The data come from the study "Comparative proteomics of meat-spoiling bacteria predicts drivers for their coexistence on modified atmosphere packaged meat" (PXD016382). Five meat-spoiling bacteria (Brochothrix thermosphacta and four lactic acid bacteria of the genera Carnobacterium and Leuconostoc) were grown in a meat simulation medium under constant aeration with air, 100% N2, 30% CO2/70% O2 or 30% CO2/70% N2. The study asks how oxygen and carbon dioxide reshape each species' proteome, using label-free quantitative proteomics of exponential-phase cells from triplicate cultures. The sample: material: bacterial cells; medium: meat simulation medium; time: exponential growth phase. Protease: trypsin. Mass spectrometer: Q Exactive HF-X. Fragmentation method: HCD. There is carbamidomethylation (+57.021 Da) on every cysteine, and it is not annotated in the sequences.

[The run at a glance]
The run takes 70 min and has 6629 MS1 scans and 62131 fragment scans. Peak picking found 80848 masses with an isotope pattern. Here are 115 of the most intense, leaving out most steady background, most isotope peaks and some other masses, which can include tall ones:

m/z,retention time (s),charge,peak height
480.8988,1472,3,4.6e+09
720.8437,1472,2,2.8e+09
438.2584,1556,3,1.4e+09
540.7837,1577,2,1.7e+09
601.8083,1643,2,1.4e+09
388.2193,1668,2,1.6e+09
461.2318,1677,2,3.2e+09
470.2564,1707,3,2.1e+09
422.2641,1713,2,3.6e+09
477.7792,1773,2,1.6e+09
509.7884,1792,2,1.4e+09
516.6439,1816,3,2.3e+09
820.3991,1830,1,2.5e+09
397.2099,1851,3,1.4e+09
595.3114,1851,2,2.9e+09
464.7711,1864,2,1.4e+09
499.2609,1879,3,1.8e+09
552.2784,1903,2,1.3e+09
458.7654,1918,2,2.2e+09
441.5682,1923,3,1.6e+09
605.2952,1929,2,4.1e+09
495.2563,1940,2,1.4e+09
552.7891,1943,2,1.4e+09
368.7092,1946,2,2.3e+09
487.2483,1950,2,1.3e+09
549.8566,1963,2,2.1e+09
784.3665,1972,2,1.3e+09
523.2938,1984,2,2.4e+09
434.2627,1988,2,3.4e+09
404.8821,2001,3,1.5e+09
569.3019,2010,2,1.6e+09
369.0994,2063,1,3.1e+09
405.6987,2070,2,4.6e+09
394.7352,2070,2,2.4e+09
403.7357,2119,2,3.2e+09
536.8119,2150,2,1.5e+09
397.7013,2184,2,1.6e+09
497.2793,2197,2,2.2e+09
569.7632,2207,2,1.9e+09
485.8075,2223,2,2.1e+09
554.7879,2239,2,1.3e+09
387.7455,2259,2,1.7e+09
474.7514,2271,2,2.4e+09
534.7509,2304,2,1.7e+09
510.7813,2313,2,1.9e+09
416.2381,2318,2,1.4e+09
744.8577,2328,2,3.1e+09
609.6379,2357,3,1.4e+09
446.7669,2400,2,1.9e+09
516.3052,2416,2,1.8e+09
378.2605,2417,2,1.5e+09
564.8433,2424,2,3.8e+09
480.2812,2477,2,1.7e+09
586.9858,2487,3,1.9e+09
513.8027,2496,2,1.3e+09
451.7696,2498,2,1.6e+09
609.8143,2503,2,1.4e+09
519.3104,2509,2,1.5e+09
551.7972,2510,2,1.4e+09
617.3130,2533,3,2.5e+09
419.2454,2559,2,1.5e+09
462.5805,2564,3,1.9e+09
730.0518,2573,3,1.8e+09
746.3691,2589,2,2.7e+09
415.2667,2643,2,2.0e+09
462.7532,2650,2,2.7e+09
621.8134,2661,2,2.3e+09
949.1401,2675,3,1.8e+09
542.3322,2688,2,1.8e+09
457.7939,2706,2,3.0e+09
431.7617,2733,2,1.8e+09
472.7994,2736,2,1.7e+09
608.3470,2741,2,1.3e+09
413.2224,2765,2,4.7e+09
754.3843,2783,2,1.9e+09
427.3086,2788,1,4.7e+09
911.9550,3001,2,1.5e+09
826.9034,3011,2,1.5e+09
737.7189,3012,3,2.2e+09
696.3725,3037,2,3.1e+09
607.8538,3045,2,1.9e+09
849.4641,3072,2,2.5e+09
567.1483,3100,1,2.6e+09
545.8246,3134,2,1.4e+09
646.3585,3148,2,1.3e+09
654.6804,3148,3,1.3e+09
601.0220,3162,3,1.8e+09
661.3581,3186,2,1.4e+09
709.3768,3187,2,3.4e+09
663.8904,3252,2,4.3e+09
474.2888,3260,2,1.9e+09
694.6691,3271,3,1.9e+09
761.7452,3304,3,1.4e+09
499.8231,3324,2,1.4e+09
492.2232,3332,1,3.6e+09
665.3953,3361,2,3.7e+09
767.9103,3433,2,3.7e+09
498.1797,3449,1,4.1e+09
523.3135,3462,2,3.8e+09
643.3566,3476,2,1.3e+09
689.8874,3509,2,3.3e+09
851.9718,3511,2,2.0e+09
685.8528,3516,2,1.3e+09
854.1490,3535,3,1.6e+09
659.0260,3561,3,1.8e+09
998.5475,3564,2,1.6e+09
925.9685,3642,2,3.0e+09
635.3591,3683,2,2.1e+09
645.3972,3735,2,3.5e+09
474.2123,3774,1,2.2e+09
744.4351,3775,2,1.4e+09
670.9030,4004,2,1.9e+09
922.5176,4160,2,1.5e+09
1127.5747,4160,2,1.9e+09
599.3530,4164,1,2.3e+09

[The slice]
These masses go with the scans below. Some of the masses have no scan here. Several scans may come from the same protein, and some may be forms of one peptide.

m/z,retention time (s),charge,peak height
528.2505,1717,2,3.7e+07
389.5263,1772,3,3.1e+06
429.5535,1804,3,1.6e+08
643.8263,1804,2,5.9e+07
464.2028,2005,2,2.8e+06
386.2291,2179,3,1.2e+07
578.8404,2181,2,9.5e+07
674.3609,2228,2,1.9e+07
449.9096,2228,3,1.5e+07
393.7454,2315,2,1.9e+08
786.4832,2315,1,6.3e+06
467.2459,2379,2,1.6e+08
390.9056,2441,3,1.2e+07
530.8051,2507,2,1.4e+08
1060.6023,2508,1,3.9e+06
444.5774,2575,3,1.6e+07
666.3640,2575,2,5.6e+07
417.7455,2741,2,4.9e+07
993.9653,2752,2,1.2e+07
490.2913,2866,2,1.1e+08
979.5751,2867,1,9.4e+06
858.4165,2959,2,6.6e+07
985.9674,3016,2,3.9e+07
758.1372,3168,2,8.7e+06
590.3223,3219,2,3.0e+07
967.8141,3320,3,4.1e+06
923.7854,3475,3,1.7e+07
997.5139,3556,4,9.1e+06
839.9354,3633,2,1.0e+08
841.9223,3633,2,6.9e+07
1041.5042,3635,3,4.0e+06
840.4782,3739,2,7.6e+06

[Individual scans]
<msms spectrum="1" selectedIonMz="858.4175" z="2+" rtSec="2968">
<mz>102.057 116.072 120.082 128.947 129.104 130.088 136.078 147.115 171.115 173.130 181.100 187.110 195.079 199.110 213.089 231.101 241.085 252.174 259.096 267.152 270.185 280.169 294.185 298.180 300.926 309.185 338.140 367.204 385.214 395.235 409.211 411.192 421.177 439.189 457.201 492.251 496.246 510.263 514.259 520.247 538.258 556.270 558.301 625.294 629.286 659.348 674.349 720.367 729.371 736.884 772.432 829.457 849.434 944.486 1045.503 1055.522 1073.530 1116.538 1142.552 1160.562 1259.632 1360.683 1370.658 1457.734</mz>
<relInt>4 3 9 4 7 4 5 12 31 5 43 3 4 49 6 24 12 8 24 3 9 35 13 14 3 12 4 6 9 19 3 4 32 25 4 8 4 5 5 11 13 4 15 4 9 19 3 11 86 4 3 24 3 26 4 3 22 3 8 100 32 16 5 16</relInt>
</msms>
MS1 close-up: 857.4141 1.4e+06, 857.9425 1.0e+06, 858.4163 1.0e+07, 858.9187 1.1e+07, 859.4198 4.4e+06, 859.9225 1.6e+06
Peak identities:
147.115 → y1
294.185 → y2
395.235 → y3
558.301 → y4
659.348 → y5
772.432 → y6
829.457 → y7
944.486 → y8
1073.530 → y9
1160.562 → y10
1259.632 → y11
1360.683 → y12
1457.734 → y13
729.371 → y13 2+
259.096 → b2
457.201 → b4
556.270 → b5
129.104 → y1-H2O
130.088 → y1-NH3
1055.522 → y9-H2O
1142.552 → y10-H2O
720.367 → y13-H2O 2+
241.085 → b2-H2O
338.140 → b3-H2O
439.189 → b4-H2O
538.258 → b5-H2O
625.294 → b6-H2O
102.057 → a1
231.101 → a2
171.115 → internal-GL
181.100 → internal-PT-H2O
187.110 → internal-VS
199.110 → internal-PT
280.169 → internal-PTV-H2O
298.180 → internal-PTV
385.214 → internal-PTVS
514.259 → internal-PTVSE
629.286 → internal-PTVSED
120.082 → imm(F)
136.078 → imm(Y)
Candidate: EEPTVSEDGLTYTFK - 99%
Protein: Peptide ABC transporter substrate-binding protein (RAK27_15790, A0AAW9JWV7)

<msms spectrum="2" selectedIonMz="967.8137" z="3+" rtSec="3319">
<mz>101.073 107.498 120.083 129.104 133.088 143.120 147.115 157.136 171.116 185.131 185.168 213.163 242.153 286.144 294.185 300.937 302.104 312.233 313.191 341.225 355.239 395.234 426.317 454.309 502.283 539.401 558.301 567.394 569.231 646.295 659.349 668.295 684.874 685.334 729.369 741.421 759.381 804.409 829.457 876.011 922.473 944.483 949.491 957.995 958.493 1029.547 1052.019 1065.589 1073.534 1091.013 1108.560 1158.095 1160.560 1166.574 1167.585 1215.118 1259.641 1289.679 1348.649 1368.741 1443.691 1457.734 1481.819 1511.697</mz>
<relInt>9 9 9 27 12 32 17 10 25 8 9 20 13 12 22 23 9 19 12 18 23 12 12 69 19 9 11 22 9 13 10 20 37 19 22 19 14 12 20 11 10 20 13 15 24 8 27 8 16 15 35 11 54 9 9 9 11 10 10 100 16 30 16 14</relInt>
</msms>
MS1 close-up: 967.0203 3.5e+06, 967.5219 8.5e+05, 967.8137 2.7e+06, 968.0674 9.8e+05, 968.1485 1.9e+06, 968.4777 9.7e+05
Peak identities:
147.115 → y1
294.185 → y2
395.234 → y3
558.301 → y4
659.349 → y5
829.457 → y7
944.483 → y8
1073.534 → y9
1160.560 → y10
1259.641 → y11
1457.734 → y13
729.369 → y13 2+
922.473 → y16 2+
957.995 → y17 2+
1052.019 → y19 2+
1108.560 → y20 2+
1158.095 → y21 2+
1215.118 → y22 2+
171.116 → b2
286.144 → b3
685.334 → b7
1443.691 → b14
129.104 → y1-H2O
569.231 → b6-NH3
668.295 → b7-NH3
143.120 → a2
302.104 → internal-DGE
120.083 → imm(F)
958.493 → y17 2+ M+1
Candidate: GLDGENVLGMAKEEPTVSEDGLTYTFK as its M+1 isotope - 99%
Protein: Peptide ABC transporter substrate-binding protein (RAK27_15790, A0AAW9JWV7)

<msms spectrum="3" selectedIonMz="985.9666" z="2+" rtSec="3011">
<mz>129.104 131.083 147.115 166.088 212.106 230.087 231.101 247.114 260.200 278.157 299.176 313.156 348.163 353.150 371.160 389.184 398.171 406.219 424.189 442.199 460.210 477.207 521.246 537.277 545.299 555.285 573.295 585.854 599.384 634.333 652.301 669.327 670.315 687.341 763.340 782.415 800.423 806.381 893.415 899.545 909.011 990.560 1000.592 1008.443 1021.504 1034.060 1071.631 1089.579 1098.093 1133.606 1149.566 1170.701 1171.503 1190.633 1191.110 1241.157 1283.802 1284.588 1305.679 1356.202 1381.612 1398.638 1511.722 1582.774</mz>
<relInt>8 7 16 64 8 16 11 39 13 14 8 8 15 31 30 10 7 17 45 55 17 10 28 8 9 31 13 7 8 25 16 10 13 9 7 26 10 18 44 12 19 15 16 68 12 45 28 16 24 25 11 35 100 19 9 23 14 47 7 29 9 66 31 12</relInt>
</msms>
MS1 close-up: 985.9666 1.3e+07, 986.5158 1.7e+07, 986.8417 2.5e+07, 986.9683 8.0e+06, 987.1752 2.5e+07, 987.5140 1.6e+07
Peak identities:
147.115 → y1
278.157 → y2
406.219 → y3
521.246 → y4
634.333 → y5
806.381 → y7
893.415 → y8
1008.443 → y9
1171.503 → y10
1284.588 → y11
1398.638 → y12
1511.722 → y13
1582.774 → y14
231.101 → b2
460.210 → b5
573.295 → b6
687.341 → b7
800.423 → b8
129.104 → y1-H2O
1381.612 → y12-NH3
371.160 → b4-H2O
442.199 → b5-H2O
555.285 → b6-H2O
669.327 → b7-H2O
670.315 → b7-NH3
782.415 → b8-H2O
545.299 → a6
299.176 → internal-ALN
Candidate: ETGTALNLYDSGDIDQMK - 99%
Protein: Peptide ABC transporter substrate-binding protein (RAK27_15790, A0AAW9JWV7)

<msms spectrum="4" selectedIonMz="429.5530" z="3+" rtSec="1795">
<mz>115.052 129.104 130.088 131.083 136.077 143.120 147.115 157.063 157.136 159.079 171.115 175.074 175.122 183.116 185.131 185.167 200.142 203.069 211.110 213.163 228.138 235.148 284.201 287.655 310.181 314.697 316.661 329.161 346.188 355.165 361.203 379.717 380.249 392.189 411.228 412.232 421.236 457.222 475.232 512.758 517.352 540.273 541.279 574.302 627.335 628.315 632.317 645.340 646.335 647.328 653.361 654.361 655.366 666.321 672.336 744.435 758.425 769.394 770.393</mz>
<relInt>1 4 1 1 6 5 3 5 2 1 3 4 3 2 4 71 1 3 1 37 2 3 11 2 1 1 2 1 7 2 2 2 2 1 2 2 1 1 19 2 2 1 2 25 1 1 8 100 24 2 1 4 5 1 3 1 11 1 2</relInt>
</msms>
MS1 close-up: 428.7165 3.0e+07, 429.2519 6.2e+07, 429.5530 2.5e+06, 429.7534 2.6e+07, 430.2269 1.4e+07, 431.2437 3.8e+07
Peak identities:
147.115 → y1
183.116 → y3 2+
666.321 → y6
512.758 → y9 2+
130.088 → y1-NH3
235.148 → a2
136.077 → imm(Y)
Candidate: YVTEKGEDFAK - 90%
Protein: Peptide ABC transporter substrate-binding protein (RAK27_15790, A0AAW9JWV7)

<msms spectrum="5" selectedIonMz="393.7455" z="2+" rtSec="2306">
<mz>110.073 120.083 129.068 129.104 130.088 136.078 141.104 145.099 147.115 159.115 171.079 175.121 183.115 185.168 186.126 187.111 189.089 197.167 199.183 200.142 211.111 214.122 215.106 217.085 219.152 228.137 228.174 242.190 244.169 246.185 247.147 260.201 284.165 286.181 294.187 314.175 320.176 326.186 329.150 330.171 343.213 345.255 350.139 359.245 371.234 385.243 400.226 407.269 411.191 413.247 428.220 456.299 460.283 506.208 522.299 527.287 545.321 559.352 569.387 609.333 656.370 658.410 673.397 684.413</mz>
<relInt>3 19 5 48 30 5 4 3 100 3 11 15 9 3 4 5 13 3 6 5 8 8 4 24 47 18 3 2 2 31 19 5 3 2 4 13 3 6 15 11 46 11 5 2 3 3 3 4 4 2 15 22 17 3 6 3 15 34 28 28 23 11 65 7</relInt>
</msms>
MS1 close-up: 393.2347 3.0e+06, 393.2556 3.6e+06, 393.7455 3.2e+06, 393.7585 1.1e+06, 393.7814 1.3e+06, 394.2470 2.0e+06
Peak identities:
147.115 → y1
246.185 → y2
345.255 → y3
460.283 → y4
559.352 → y5
673.397 → y6
228.137 → b2
129.104 → y1-H2O
130.088 → y1-NH3
228.174 → y2-H2O
656.370 → y6-NH3
211.111 → b2-NH3
200.142 → a2
314.175 → internal-VDV
329.150 → internal-NVD
413.247 → internal-VDVV
428.220 → internal-NVDV
Candidate: INVDVVK - 99%
Protein: Peptide ABC transporter substrate-binding protein (RAK27_15790, A0AAW9JWV7)

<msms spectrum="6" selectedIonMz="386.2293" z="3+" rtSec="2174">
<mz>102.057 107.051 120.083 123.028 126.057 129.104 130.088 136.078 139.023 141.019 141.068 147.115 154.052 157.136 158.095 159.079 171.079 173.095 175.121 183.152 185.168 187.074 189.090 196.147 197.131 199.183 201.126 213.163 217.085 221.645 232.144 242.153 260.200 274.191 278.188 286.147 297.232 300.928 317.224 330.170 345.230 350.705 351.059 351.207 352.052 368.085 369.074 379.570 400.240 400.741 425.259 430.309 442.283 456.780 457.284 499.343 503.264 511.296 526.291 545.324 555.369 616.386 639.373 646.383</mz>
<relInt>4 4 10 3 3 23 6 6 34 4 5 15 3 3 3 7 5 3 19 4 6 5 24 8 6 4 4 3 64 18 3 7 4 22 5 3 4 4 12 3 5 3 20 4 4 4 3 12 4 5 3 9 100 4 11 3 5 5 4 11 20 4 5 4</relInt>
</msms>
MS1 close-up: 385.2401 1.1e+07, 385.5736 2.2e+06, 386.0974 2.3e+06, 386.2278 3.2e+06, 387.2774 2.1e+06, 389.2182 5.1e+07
Peak identities:
147.115 → y1
260.200 → y2
317.224 → y3
430.309 → y4
646.383 → y6
187.074 → b2
511.296 → b5
129.104 → y1-H2O
130.088 → y1-NH3
159.079 → a2
102.057 → imm(E)
Candidate: GEKPVTDLGIK - 90%
Protein: Peptide ABC transporter substrate-binding protein (RAK27_15790, A0AAW9JWV7)

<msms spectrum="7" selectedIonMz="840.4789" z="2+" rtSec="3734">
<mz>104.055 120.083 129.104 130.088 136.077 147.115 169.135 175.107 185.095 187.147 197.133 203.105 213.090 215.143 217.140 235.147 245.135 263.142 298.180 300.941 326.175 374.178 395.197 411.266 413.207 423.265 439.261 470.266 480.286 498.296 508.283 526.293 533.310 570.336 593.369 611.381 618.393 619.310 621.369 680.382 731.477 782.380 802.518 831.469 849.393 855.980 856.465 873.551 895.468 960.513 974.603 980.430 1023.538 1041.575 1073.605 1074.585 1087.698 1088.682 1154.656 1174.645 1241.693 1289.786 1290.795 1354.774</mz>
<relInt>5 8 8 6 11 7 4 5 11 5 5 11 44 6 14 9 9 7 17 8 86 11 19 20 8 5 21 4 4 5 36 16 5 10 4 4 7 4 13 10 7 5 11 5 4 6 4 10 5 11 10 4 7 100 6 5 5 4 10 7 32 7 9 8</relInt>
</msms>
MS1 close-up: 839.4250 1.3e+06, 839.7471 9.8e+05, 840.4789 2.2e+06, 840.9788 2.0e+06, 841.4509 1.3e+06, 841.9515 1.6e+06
Peak identities:
147.115 → y1
423.265 → y3
570.336 → y4
1041.575 → y9
1154.656 → y10
1241.693 → y11
1354.774 → y12
213.090 → b2
326.175 → b3
439.261 → b4
526.293 → b5
129.104 → y1-H2O
130.088 → y1-NH3
508.283 → b5-H2O
621.369 → b6-H2O
185.095 → a2
298.180 → a3
411.266 → a4
498.296 → a5
831.469 → p-H2O 2+
120.083 → imm(F)
136.077 → imm(Y)
Candidate: PDLISIPTSSVFYLK - 99%
Protein: Peptide ABC transporter substrate-binding protein (RAK27_15790, A0AAW9JWV7)

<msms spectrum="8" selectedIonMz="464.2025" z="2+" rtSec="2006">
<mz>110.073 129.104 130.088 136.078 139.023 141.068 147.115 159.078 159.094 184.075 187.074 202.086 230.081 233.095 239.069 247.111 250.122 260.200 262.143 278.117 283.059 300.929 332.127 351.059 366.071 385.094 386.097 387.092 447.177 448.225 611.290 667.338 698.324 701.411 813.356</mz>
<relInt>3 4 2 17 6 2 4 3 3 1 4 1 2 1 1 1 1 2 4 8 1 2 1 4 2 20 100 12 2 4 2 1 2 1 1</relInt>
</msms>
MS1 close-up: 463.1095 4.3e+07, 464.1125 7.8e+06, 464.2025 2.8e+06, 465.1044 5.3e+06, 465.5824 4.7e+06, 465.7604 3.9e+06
Peak identities:
147.115 → y1
262.143 → y2
448.225 → y3
611.290 → y4
698.324 → y5
813.356 → y6
230.081 → b2
129.104 → y1-H2O
130.088 → y1-NH3
202.086 → a2
136.078 → imm(Y)
159.094 → imm(W)
Candidate: NDSYWDK - 99%
Protein: Peptide ABC transporter substrate-binding protein (RAK27_15790, A0AAW9JWV7)

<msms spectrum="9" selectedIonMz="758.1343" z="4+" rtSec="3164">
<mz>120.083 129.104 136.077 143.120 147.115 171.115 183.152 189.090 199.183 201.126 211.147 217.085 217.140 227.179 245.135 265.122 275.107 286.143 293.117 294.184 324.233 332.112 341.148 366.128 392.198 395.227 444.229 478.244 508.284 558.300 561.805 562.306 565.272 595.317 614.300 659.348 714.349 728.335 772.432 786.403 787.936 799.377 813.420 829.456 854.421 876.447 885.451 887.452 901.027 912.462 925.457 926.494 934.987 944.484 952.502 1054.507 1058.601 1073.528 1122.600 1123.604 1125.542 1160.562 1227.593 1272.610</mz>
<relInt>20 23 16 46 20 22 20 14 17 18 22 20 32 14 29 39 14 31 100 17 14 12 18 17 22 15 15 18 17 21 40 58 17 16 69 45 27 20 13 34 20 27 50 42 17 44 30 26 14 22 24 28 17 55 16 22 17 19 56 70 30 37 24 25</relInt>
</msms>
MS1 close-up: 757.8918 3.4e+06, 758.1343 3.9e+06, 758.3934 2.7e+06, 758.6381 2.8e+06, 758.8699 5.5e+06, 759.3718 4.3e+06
Peak identities:
147.115 → y1
294.184 → y2
558.300 → y4
659.348 → y5
772.432 → y6
829.456 → y7
944.484 → y8
1073.528 → y9
1160.562 → y10
714.349 → b7
813.420 → b8
786.403 → b15 2+
885.451 → b17 2+
934.987 → b18 2+
129.104 → y1-H2O
876.447 → b17-H2O 2+
286.143 → internal-GLD
332.112 → internal-SED
120.083 → imm(F)
136.077 → imm(Y)
Candidate: KGLDGENVLGMAKEEPTVSEDGLTYTFK as its M+1 isotope - 99%
Protein: Peptide ABC transporter substrate-binding protein (RAK27_15790, A0AAW9JWV7)

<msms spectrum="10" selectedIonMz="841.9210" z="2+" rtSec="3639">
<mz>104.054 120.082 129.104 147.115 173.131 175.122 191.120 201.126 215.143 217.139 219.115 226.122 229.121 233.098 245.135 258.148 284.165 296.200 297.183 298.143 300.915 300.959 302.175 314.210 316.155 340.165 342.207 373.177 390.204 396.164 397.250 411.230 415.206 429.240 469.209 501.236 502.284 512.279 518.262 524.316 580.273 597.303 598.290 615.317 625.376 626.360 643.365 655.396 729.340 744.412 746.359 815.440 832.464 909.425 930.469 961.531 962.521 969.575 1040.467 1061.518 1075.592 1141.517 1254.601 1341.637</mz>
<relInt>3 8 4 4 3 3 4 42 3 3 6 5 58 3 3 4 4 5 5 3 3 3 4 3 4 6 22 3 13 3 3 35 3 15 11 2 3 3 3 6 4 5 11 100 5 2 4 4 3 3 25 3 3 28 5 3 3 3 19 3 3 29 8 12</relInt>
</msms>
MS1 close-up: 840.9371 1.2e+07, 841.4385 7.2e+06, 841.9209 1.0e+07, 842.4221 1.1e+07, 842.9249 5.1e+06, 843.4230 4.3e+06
Peak identities:
147.115 → y1
390.204 → y3
518.262 → y4
615.317 → y5
746.359 → y6
909.425 → y7
1040.467 → y8
1141.517 → y9
1254.601 → y10
1341.637 → y11
229.121 → b2
342.207 → b3
429.240 → b4
129.104 → y1-H2O
258.148 → y2-H2O
373.177 → y3-NH3
501.236 → y4-NH3
597.303 → y5-H2O
598.290 → y5-NH3
411.230 → b4-H2O
524.316 → b5-H2O
201.126 → a2
314.210 → a3
215.143 → internal-LT
226.122 → internal-PQ
233.098 → internal-TM
284.165 → internal-SLT-H2O
302.175 → internal-SLT
340.165 → internal-PQN
396.164 → internal-TMY
469.209 → internal-PQNE
104.054 → imm(M)
Candidate: DLLSLTMYMPQNEK - 99%
Protein: Peptide ABC transporter substrate-binding protein (RAK27_15790, A0AAW9JWV7)

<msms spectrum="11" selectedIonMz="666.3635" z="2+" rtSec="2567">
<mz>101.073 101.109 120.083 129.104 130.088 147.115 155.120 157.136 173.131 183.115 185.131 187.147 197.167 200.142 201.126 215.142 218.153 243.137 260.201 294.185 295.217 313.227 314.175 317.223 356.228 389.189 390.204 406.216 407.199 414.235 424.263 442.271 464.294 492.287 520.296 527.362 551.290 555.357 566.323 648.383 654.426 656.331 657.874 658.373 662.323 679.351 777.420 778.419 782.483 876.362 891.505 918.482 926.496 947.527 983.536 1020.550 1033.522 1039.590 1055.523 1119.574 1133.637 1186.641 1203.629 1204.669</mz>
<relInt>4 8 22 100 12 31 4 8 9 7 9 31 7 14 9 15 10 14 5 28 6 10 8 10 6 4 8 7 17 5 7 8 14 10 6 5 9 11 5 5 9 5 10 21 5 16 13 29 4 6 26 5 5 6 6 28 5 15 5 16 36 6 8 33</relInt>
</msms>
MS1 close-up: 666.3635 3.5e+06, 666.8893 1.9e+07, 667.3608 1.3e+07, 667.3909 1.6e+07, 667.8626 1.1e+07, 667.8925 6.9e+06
Peak identities:
147.115 → y1
218.153 → y2
406.216 → y4
918.482 → y9
1033.522 → y10
1203.629 → y12
414.235 → b4
926.496 → b9
983.536 → b10
129.104 → y1-H2O
130.088 → y1-NH3
200.142 → y2-H2O
201.126 → y2-NH3
389.189 → y4-NH3
101.109 → a1
Candidate: KGLDGENVLGMAK - 90%
Protein: Peptide ABC transporter substrate-binding protein (RAK27_15790, A0AAW9JWV7)

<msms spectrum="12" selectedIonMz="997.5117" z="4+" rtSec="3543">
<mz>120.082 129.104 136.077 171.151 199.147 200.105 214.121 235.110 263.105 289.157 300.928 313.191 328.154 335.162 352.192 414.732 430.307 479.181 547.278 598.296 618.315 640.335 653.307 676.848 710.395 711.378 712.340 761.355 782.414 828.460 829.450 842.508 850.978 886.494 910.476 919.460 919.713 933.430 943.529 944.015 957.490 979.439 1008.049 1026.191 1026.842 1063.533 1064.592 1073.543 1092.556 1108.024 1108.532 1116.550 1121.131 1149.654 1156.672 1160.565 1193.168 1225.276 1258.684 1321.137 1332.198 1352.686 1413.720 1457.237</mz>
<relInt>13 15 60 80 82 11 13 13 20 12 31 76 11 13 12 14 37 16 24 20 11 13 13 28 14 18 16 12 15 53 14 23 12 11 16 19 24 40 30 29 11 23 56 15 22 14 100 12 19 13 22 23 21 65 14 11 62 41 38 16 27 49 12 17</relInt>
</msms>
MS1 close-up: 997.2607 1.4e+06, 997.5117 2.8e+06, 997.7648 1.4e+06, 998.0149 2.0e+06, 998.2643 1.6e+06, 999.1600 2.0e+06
Peak identities:
430.307 → y4
842.508 → y8
1156.672 → y11
850.978 → y16 2+
886.494 → y17 2+
943.529 → y18 2+
1008.049 → y19 2+
1064.592 → y20 2+
1121.131 → y21 2+
1149.654 → y22 2+
1193.168 → y23 2+
1258.684 → y24 2+
1332.198 → y25 2+
1413.720 → y26 2+
1457.237 → y27 2+
1026.191 → y28 3+
1092.556 → y30 3+
1225.276 → y34 3+
199.147 → b2
313.191 → b3
640.335 → b6
711.378 → b7
782.414 → b8
910.476 → b9
1073.543 → b10
1160.565 → b11
129.104 → y1-H2O
171.151 → a2
200.105 → internal-AQ
214.121 → internal-VN
328.154 → internal-PET
136.077 → imm(Y)
Candidate: VVNPETAAQYSYM(ox)MSGIIENASEISKGEKPVTDLGIK as its M+1 isotope - 90% or VVNPETAAQYSYMM(ox)SGIIENASEISKGEKPVTDLGIK as its M+1 isotope - 5%
Protein: Peptide ABC transporter substrate-binding protein (RAK27_15790, A0AAW9JWV7)

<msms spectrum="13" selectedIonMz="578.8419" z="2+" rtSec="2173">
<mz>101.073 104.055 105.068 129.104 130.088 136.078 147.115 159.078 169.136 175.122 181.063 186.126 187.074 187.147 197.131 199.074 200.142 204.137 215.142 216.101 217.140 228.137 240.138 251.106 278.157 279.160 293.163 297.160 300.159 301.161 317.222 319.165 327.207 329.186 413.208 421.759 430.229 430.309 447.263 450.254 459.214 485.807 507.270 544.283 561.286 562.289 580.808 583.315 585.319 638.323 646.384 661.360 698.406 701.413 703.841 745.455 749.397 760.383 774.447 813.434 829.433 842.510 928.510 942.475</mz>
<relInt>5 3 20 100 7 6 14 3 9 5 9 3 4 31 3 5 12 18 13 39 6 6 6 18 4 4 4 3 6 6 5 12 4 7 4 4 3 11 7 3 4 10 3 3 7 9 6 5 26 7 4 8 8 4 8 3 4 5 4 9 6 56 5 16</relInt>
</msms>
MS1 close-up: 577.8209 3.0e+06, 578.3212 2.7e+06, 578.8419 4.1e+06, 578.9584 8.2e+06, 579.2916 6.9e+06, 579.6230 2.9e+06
Same neutral mass as scan 6, in a different charge state and at about the same time. Recurring here: scan 6's b2, y1, y3, y4 and y6.
Peak identities:
147.115 → y1
317.222 → y3
430.309 → y4
646.384 → y6
745.455 → y7
842.510 → y8
421.759 → y8 2+
485.807 → y9 2+
187.074 → b2
129.104 → y1-H2O
130.088 → y1-NH3
297.160 → b3-H2O
159.078 → a2
Candidate: GEKPVTDLGIK - 95%
Protein: Peptide ABC transporter substrate-binding protein (RAK27_15790, A0AAW9JWV7)
Likely interfering peptide: TLEDLPQNAR, charge 2, m/z 578.81; its peaks: y1 175.122, b2 215.142, b4 459.214, y5 585.319, y6 698.406, y7 813.434, y8 942.475

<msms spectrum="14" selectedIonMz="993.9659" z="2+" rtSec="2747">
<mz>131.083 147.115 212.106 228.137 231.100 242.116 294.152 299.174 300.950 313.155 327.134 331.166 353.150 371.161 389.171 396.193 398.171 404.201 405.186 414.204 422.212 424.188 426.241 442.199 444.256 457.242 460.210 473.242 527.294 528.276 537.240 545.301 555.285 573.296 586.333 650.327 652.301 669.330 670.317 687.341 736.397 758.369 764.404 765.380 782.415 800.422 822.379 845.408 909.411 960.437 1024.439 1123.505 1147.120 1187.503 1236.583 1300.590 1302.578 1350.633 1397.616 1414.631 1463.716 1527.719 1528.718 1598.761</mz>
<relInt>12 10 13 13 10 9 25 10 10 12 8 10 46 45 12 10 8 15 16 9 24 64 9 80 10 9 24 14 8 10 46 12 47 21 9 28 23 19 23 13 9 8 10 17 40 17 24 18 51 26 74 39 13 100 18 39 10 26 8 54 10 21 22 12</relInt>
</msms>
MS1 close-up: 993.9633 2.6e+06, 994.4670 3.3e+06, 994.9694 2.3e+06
Compared with scan 3, the neutral mass is about 16.00 Da heavier. Recurring here: scan 3's b2, b5, b6, b7, b8 and y1. Moved by the same mass: scan 3's y2 to 294.152, y3 to 422.212, y4 to 537.240, y5 to 650.327, y7 to 822.379.
Peak identities:
147.115 → y1
294.152 → y2
422.212 → y3
537.240 → y4
650.327 → y5
822.379 → y7
909.411 → y8
1024.439 → y9
1187.503 → y10
1300.590 → y11
1414.631 → y12
1527.719 → y13
1598.761 → y14
231.100 → b2
389.171 → b4
460.210 → b5
573.296 → b6
687.341 → b7
800.422 → b8
404.201 → y3-H2O
405.186 → y3-NH3
473.242 → y4-CH4SO
845.408 → y8-CH4SO
960.437 → y9-CH4SO
1123.505 → y10-CH4SO
1236.583 → y11-CH4SO
1350.633 → y12-CH4SO
1397.616 → y12-NH3
1463.716 → y13-CH4SO
371.161 → b4-H2O
442.199 → b5-H2O
555.285 → b6-H2O
669.330 → b7-H2O
670.317 → b7-NH3
782.415 → b8-H2O
545.301 → a6
228.137 → internal-LN
299.174 → internal-ALN
331.166 → internal-TGTA
1528.718 → y13 M+1
Candidate: ETGTALNLYDSGDIDQM(ox)K - 99%
Protein: Peptide ABC transporter substrate-binding protein (RAK27_15790, A0AAW9JWV7)

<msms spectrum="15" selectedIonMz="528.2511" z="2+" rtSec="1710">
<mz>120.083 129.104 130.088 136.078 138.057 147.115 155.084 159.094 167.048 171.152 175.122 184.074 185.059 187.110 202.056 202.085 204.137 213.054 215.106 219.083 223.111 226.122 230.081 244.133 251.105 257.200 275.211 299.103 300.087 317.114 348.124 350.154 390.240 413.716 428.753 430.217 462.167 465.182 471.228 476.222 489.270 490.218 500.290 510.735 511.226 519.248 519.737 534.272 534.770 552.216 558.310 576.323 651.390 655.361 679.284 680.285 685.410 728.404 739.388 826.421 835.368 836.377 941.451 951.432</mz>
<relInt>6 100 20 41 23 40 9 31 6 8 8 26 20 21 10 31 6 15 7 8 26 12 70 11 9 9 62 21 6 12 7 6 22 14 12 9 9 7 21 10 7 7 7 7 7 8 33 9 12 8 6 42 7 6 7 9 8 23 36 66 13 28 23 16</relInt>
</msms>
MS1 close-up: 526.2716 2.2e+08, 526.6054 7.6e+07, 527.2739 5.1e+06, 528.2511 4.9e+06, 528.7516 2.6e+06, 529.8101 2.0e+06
Compared with scan 8, this peptide measures about 128.10 Da heavier. Shared peaks include scan 8's b2 and y1. Moved by the same mass: scan 8's y2 to 390.240 (y3 here), y3 to 576.323 (y4 here), y4 to 739.388 (y5 here), y5 to 826.421 (y6 here), y6 to 941.451 (y7 here).
Peak identities:
147.115 → y1
275.211 → y2
390.240 → y3
576.323 → y4
739.388 → y5
826.421 → y6
413.716 → y6 2+
941.451 → y7
471.228 → y7 2+
230.081 → b2
317.114 → b3
129.104 → y1-H2O
130.088 → y1-NH3
257.200 → y2-H2O
558.310 → y4-H2O
213.054 → b2-NH3
299.103 → b3-H2O
300.087 → b3-NH3
462.167 → b4-H2O
202.085 → a2
519.248 → p-H2O 2+
519.737 → p-NH3 2+
223.111 → internal-SY-CO
244.133 → internal-DK
251.105 → internal-SY
350.154 → internal-YW
430.217 → internal-WDK
465.182 → internal-YWD
552.216 → internal-DSYW
136.078 → imm(Y)
159.094 → imm(W)
Candidate: NDSYWDKK - 99%
Protein: Peptide ABC transporter substrate-binding protein (RAK27_15790, A0AAW9JWV7)

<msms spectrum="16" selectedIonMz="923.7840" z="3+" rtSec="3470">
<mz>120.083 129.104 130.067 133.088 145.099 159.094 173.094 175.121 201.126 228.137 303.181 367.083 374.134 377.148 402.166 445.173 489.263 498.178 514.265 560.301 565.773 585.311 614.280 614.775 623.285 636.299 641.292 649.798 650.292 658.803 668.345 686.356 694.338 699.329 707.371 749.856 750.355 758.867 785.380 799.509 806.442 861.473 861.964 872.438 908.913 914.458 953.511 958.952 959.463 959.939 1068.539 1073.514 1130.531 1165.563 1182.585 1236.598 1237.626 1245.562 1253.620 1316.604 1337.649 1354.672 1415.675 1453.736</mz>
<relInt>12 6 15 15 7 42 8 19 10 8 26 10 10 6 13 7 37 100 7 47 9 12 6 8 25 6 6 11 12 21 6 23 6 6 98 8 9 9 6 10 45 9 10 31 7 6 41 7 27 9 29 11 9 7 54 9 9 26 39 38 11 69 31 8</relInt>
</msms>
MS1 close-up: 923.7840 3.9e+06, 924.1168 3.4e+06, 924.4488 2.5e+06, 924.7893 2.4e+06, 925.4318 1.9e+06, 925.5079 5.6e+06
Peak identities:
175.121 → y1
303.181 → y2
489.263 → y3
560.301 → y4
707.371 → y5
806.442 → y6
953.511 → y7
1068.539 → y8
1182.585 → y9
1253.620 → y10
1354.672 → y11
1453.736 → y12
514.265 → b4
585.311 → b5
686.356 → b6
872.438 → b7
959.463 → b8
1073.514 → b9
1130.531 → b10
565.773 → b10 2+
1245.562 → b11
623.285 → b11 2+
1316.604 → b12
658.803 → b12 2+
1415.675 → b13
758.867 → b14 2+
908.913 → b17 2+
1165.563 → y9-NH3
1236.598 → y10-NH3
1337.649 → y11-NH3
668.345 → b6-H2O
614.280 → b11-H2O 2+
614.775 → b11-NH3 2+
649.798 → b12-H2O 2+
650.292 → b12-NH3 2+
699.329 → b13-H2O 2+
749.856 → b14-H2O 2+
750.355 → b14-NH3 2+
785.380 → b15-H2O 2+
145.099 → internal-AT-CO
173.094 → internal-AT
201.126 → internal-VT
374.134 → internal-SNGD
377.148 → internal-NDF
402.166 → internal-TAND
120.083 → imm(F)
159.094 → imm(W)
Candidate: LREDATWSNGDAVTANDFVFAWQR - 99%
Protein: Peptide ABC transporter substrate-binding protein (RAK27_15790, A0AAW9JWV7)

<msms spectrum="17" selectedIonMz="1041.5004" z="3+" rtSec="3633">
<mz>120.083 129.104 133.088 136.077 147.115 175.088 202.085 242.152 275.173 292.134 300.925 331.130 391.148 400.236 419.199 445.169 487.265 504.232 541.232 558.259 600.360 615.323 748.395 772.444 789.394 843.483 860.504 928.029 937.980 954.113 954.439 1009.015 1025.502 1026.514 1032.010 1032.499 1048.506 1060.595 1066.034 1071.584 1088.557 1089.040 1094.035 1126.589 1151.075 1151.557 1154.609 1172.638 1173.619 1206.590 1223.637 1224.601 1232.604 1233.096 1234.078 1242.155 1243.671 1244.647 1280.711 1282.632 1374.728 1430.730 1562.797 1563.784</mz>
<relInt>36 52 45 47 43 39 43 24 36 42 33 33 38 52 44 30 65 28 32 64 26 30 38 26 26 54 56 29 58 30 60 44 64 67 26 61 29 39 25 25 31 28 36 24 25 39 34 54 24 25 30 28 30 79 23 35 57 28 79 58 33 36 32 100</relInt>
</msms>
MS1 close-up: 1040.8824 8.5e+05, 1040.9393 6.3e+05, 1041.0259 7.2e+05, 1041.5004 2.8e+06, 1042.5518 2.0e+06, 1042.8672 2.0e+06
Peak identities:
147.115 → y1
1126.589 → y10
1094.035 → y19 2+
1151.557 → y20 2+
1233.096 → y21 2+
1282.632 → y22 2+
202.085 → b2
331.130 → b3
445.169 → b4
558.259 → b5
129.104 → y1-H2O
1223.637 → y11-H2O
1224.601 → y11-NH3
541.232 → b5-NH3
120.083 → imm(F)
136.077 → imm(Y)
Candidate: NSENLVYN(deam)GPFELTDWDGTGLSWSYKK as its M+1 isotope - 90%
Protein: Peptide ABC transporter substrate-binding protein (RAK27_15790, A0AAW9JWV7)

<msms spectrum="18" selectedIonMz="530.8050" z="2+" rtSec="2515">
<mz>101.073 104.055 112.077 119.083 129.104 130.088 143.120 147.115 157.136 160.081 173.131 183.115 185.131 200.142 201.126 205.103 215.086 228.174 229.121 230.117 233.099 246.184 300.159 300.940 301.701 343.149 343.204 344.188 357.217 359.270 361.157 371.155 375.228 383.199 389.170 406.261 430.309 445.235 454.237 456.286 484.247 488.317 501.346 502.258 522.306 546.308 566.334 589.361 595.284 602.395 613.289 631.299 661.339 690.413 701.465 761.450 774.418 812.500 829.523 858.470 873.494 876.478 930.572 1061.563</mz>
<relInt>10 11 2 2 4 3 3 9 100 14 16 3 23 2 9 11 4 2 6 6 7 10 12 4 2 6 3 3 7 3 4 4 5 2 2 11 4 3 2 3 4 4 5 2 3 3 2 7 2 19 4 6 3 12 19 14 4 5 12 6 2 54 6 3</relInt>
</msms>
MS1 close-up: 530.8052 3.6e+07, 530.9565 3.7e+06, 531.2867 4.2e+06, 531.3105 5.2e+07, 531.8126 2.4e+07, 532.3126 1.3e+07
Peak identities:
147.115 → y1
246.184 → y2
375.228 → y3
488.317 → y4
589.361 → y5
690.413 → y6
761.450 → y7
876.478 → y8
185.131 → b2
300.159 → b3
129.104 → y1-H2O
130.088 → y1-NH3
228.174 → y2-H2O
357.217 → y3-H2O
858.470 → y8-H2O
454.237 → b5-H2O
157.136 → a2
201.126 → internal-ID-CO
229.121 → internal-ID
344.188 → internal-TLE
389.170 → internal-DATT
445.235 → internal-TTLE
Candidate: AIDATTLEVK - 99%
Protein: Peptide ABC transporter substrate-binding protein (RAK27_15790, A0AAW9JWV7)

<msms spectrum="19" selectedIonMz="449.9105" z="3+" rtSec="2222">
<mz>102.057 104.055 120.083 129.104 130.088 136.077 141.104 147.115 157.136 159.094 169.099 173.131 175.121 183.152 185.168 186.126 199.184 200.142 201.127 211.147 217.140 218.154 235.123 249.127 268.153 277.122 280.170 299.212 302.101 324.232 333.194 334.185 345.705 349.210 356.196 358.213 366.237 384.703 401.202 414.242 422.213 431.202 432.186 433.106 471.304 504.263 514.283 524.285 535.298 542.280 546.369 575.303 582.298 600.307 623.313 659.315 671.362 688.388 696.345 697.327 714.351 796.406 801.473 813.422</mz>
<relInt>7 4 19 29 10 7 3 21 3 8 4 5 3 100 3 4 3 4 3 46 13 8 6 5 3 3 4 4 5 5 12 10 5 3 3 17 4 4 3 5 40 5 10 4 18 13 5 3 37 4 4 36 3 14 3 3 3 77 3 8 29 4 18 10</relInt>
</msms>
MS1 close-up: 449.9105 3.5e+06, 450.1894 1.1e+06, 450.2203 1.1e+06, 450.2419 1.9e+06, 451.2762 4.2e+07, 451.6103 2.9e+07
Compared with scan 11, this peptide measures about 16.00 Da heavier. Recurring here: scan 11's b4, y1 and y2. Moved by the same mass: that scan's y4 to 422.213.
Peak identities:
147.115 → y1
218.154 → y2
422.213 → y4
535.298 → y5
268.153 → y5 2+
186.126 → b2
299.212 → b3
414.242 → b4
600.307 → b6
714.351 → b7
813.422 → b8
129.104 → y1-H2O
130.088 → y1-NH3
200.142 → y2-H2O
201.127 → y2-NH3
358.213 → y4-CH4SO
169.099 → b2-NH3
141.104 → b3-H2O 2+
582.298 → b6-H2O
696.345 → b7-H2O
697.327 → b7-NH3
302.101 → internal-DGE
102.057 → imm(E)
104.055 → imm(M)
Candidate: KGLDGENVLGM(ox)AK - 99%
Protein: Peptide ABC transporter substrate-binding protein (RAK27_15790, A0AAW9JWV7)

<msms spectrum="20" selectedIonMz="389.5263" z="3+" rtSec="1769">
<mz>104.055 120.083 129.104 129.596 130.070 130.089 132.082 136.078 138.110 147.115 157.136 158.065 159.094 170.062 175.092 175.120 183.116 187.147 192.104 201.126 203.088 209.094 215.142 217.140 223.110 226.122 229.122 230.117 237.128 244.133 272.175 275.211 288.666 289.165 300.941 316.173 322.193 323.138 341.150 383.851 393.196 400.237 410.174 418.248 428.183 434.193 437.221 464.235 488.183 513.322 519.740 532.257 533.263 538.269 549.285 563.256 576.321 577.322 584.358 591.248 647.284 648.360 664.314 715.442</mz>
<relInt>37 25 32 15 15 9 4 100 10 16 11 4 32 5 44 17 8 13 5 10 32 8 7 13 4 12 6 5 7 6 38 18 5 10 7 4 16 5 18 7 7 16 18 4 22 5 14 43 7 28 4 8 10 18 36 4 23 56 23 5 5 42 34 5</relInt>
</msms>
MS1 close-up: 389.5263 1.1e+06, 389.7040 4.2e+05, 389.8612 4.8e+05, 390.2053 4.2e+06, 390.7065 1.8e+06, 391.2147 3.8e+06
Against scan 15, the neutral mass is about 111.07 Da heavier. The peaks in common include that scan's y1, y2 and y4. Moved by the same mass: that scan's b2 to 341.150 (b3 here), b3 to 428.183 (b4 here).
Peak identities:
147.115 → y1
275.211 → y2
138.110 → y2 2+
576.321 → y4
288.666 → y4 2+
519.740 → y8 2+
226.122 → b2
341.150 → b3
428.183 → b4
591.248 → b5
129.104 → y1-H2O
130.089 → y1-NH3
129.596 → y2-NH3 2+
209.094 → b2-NH3
323.138 → b3-H2O
410.174 → b4-H2O
563.256 → a5
383.851 → p-NH3 3+
136.078 → imm(Y)
159.094 → imm(W)
Candidate: KN(-nh3)DSYWDKK - 75%
Protein: Peptide ABC transporter substrate-binding protein (RAK27_15790, A0AAW9JWV7), if the peptide is right

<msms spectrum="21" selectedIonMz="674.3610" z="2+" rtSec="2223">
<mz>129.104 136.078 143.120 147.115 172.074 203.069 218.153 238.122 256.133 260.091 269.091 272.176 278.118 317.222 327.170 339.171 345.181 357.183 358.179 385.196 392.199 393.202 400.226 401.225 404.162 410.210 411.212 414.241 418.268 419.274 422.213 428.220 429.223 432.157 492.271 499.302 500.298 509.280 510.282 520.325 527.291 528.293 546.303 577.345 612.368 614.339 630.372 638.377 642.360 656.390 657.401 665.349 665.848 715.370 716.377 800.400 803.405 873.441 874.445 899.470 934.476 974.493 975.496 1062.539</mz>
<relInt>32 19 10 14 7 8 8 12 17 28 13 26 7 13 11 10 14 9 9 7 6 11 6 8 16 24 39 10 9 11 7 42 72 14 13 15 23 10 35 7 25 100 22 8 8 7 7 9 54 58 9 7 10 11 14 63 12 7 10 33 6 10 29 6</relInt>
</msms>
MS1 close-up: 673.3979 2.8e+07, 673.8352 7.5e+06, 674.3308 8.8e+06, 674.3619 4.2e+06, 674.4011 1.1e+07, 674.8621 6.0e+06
The same neutral mass as scan 19, at another charge and at about the same time. Shared peaks include that scan's b4, y1, y2 and y4.
Peak identities:
147.115 → y1
218.153 → y2
422.213 → y4
934.476 → y9
414.241 → b4
492.271 → b10 2+
129.104 → y1-H2O
642.360 → p-CH4SO 2+
665.349 → p-H2O 2+
665.848 → p-NH3 2+
Candidate: KGLDGENVLGM(ox)AK - 90%
Protein: Peptide ABC transporter substrate-binding protein (RAK27_15790, A0AAW9JWV7)
Likely interfering peptide: GNGGYVGEDNIPR, charge 2, m/z 674.33; its peaks: b2 172.074, y2 272.176, y4 499.302, y5 614.339, y7 800.400, y8 899.470, y9 1062.539

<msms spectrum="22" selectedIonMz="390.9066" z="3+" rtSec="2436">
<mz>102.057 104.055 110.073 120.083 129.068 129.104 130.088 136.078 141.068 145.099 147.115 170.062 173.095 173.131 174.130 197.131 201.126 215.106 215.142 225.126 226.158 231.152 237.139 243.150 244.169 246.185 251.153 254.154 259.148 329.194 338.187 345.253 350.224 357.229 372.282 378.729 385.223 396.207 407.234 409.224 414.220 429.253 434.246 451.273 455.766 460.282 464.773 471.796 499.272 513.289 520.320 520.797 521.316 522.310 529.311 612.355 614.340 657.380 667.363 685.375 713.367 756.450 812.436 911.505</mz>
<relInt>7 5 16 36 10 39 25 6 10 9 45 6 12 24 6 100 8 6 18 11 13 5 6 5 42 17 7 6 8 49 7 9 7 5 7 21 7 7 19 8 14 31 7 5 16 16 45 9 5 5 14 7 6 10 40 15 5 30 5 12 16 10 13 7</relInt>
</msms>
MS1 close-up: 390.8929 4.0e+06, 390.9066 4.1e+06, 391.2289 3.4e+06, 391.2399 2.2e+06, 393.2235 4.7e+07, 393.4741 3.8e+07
Relative to scan 5, the neutral mass is about 384.22 Da heavier. Shared peaks include scan 5's y1, y2, y3 and y4. Moved by the same mass: that scan's b2 to 612.355 (b5 here).
Peak identities:
147.115 → y1
246.185 → y2
345.253 → y3
173.131 → y3 2+
460.282 → y4
471.796 → y8 2+
529.311 → y9 2+
385.223 → b3
612.355 → b5
129.104 → y1-H2O
130.088 → y1-NH3
520.797 → y9-NH3 2+
201.126 → a2
357.229 → a3
499.272 → internal-DRIN
Candidate: LDRINVDVVK - 99%
Protein: Peptide ABC transporter substrate-binding protein (RAK27_15790, A0AAW9JWV7)
Likely interfering peptide: ELATVHLYPK, charge 3, m/z 390.89; its peaks: y2 244.169, y3 407.234, y4 520.320, y5 657.380, y6 756.450

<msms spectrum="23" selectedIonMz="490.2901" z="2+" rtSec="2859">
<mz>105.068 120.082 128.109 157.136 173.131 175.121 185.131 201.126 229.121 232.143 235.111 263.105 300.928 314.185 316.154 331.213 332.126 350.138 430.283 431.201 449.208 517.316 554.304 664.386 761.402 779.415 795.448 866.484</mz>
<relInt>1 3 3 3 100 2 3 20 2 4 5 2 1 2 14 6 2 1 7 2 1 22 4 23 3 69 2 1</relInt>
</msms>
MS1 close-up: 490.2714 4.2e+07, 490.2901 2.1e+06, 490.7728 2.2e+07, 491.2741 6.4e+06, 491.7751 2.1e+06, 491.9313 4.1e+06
Peak identities:
554.304 → y4
795.448 → y7
866.484 → y8
185.131 → b2
157.136 → a2
120.082 → imm(F)
Candidate: LAAAVPYFK - 90%
Protein: Peptide ABC transporter substrate-binding protein (RAK27_15790, A0AAW9JWV7)

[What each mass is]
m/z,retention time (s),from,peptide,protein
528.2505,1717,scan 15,NDSYWDKK,Peptide ABC transporter substrate-binding protein (A0AAW9JWV7)
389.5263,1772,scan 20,KN(-nh3)DSYWDKK (uncertain),"Peptide ABC transporter substrate-binding protein (A0AAW9JWV7), if the peptide is right"
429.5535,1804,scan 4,YVTEKGEDFAK,Peptide ABC transporter substrate-binding protein (A0AAW9JWV7)
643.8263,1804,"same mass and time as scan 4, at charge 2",YVTEKGEDFAK,Peptide ABC transporter substrate-binding protein (A0AAW9JWV7)
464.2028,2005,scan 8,NDSYWDK,Peptide ABC transporter substrate-binding protein (A0AAW9JWV7)
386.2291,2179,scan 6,GEKPVTDLGIK,Peptide ABC transporter substrate-binding protein (A0AAW9JWV7)
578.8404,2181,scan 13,GEKPVTDLGIK,Peptide ABC transporter substrate-binding protein (A0AAW9JWV7)
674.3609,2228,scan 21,KGLDGENVLGM(ox)AK,Peptide ABC transporter substrate-binding protein (A0AAW9JWV7)
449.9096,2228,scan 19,KGLDGENVLGM(ox)AK,Peptide ABC transporter substrate-binding protein (A0AAW9JWV7)
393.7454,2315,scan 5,INVDVVK,Peptide ABC transporter substrate-binding protein (A0AAW9JWV7)
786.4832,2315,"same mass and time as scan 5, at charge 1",INVDVVK,Peptide ABC transporter substrate-binding protein (A0AAW9JWV7)
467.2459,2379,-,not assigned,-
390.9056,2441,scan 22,LDRINVDVVK,Peptide ABC transporter substrate-binding protein (A0AAW9JWV7)
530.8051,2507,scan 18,AIDATTLEVK,Peptide ABC transporter substrate-binding protein (A0AAW9JWV7)
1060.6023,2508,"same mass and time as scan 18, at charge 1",AIDATTLEVK,Peptide ABC transporter substrate-binding protein (A0AAW9JWV7)
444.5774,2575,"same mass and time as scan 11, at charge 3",KGLDGENVLGMAK,Peptide ABC transporter substrate-binding protein (A0AAW9JWV7)
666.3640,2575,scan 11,KGLDGENVLGMAK,Peptide ABC transporter substrate-binding protein (A0AAW9JWV7)
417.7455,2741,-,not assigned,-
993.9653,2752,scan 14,ETGTALNLYDSGDIDQM(ox)K,Peptide ABC transporter substrate-binding protein (A0AAW9JWV7)
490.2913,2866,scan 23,LAAAVPYFK,Peptide ABC transporter substrate-binding protein (A0AAW9JWV7)
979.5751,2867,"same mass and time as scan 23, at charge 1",LAAAVPYFK,Peptide ABC transporter substrate-binding protein (A0AAW9JWV7)
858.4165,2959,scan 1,EEPTVSEDGLTYTFK,Peptide ABC transporter substrate-binding protein (A0AAW9JWV7)
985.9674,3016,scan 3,ETGTALNLYDSGDIDQMK,Peptide ABC transporter substrate-binding protein (A0AAW9JWV7)
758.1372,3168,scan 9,KGLDGENVLGMAKEEPTVSEDGLTYTFK as its M+1 isotope,Peptide ABC transporter substrate-binding protein (A0AAW9JWV7)
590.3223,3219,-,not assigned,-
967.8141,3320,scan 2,GLDGENVLGMAKEEPTVSEDGLTYTFK as its M+1 isotope,Peptide ABC transporter substrate-binding protein (A0AAW9JWV7)
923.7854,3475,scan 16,LREDATWSNGDAVTANDFVFAWQR,Peptide ABC transporter substrate-binding protein (A0AAW9JWV7)
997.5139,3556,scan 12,VVNPETAAQYSYM(ox)MSGIIENASEISKGEKPVTDLGIK as its M+1 isotope (site uncertain),Peptide ABC transporter substrate-binding protein (A0AAW9JWV7)
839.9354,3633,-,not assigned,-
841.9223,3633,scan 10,DLLSLTMYMPQNEK,Peptide ABC transporter substrate-binding protein (A0AAW9JWV7)
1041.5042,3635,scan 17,NSENLVYN(deam)GPFELTDWDGTGLSWSYKK as its M+1 isotope,Peptide ABC transporter substrate-binding protein (A0AAW9JWV7)
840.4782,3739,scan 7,PDLISIPTSSVFYLK,Peptide ABC transporter substrate-binding protein (A0AAW9JWV7)

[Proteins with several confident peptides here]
- Scans 1, 2, 3, 4, 5, 6, 7, 8, 9, 10, 11, 12, 13, 14, 15, 16, 17, 18, 19, 21, 22 and 23: 18 peptides of Peptide ABC transporter substrate-binding protein (RAK27_15790, A0AAW9JWV7). These scans cover residues 85-252, 256-283 and 296-310 of its 562 residues. Scan 20 may belong here too.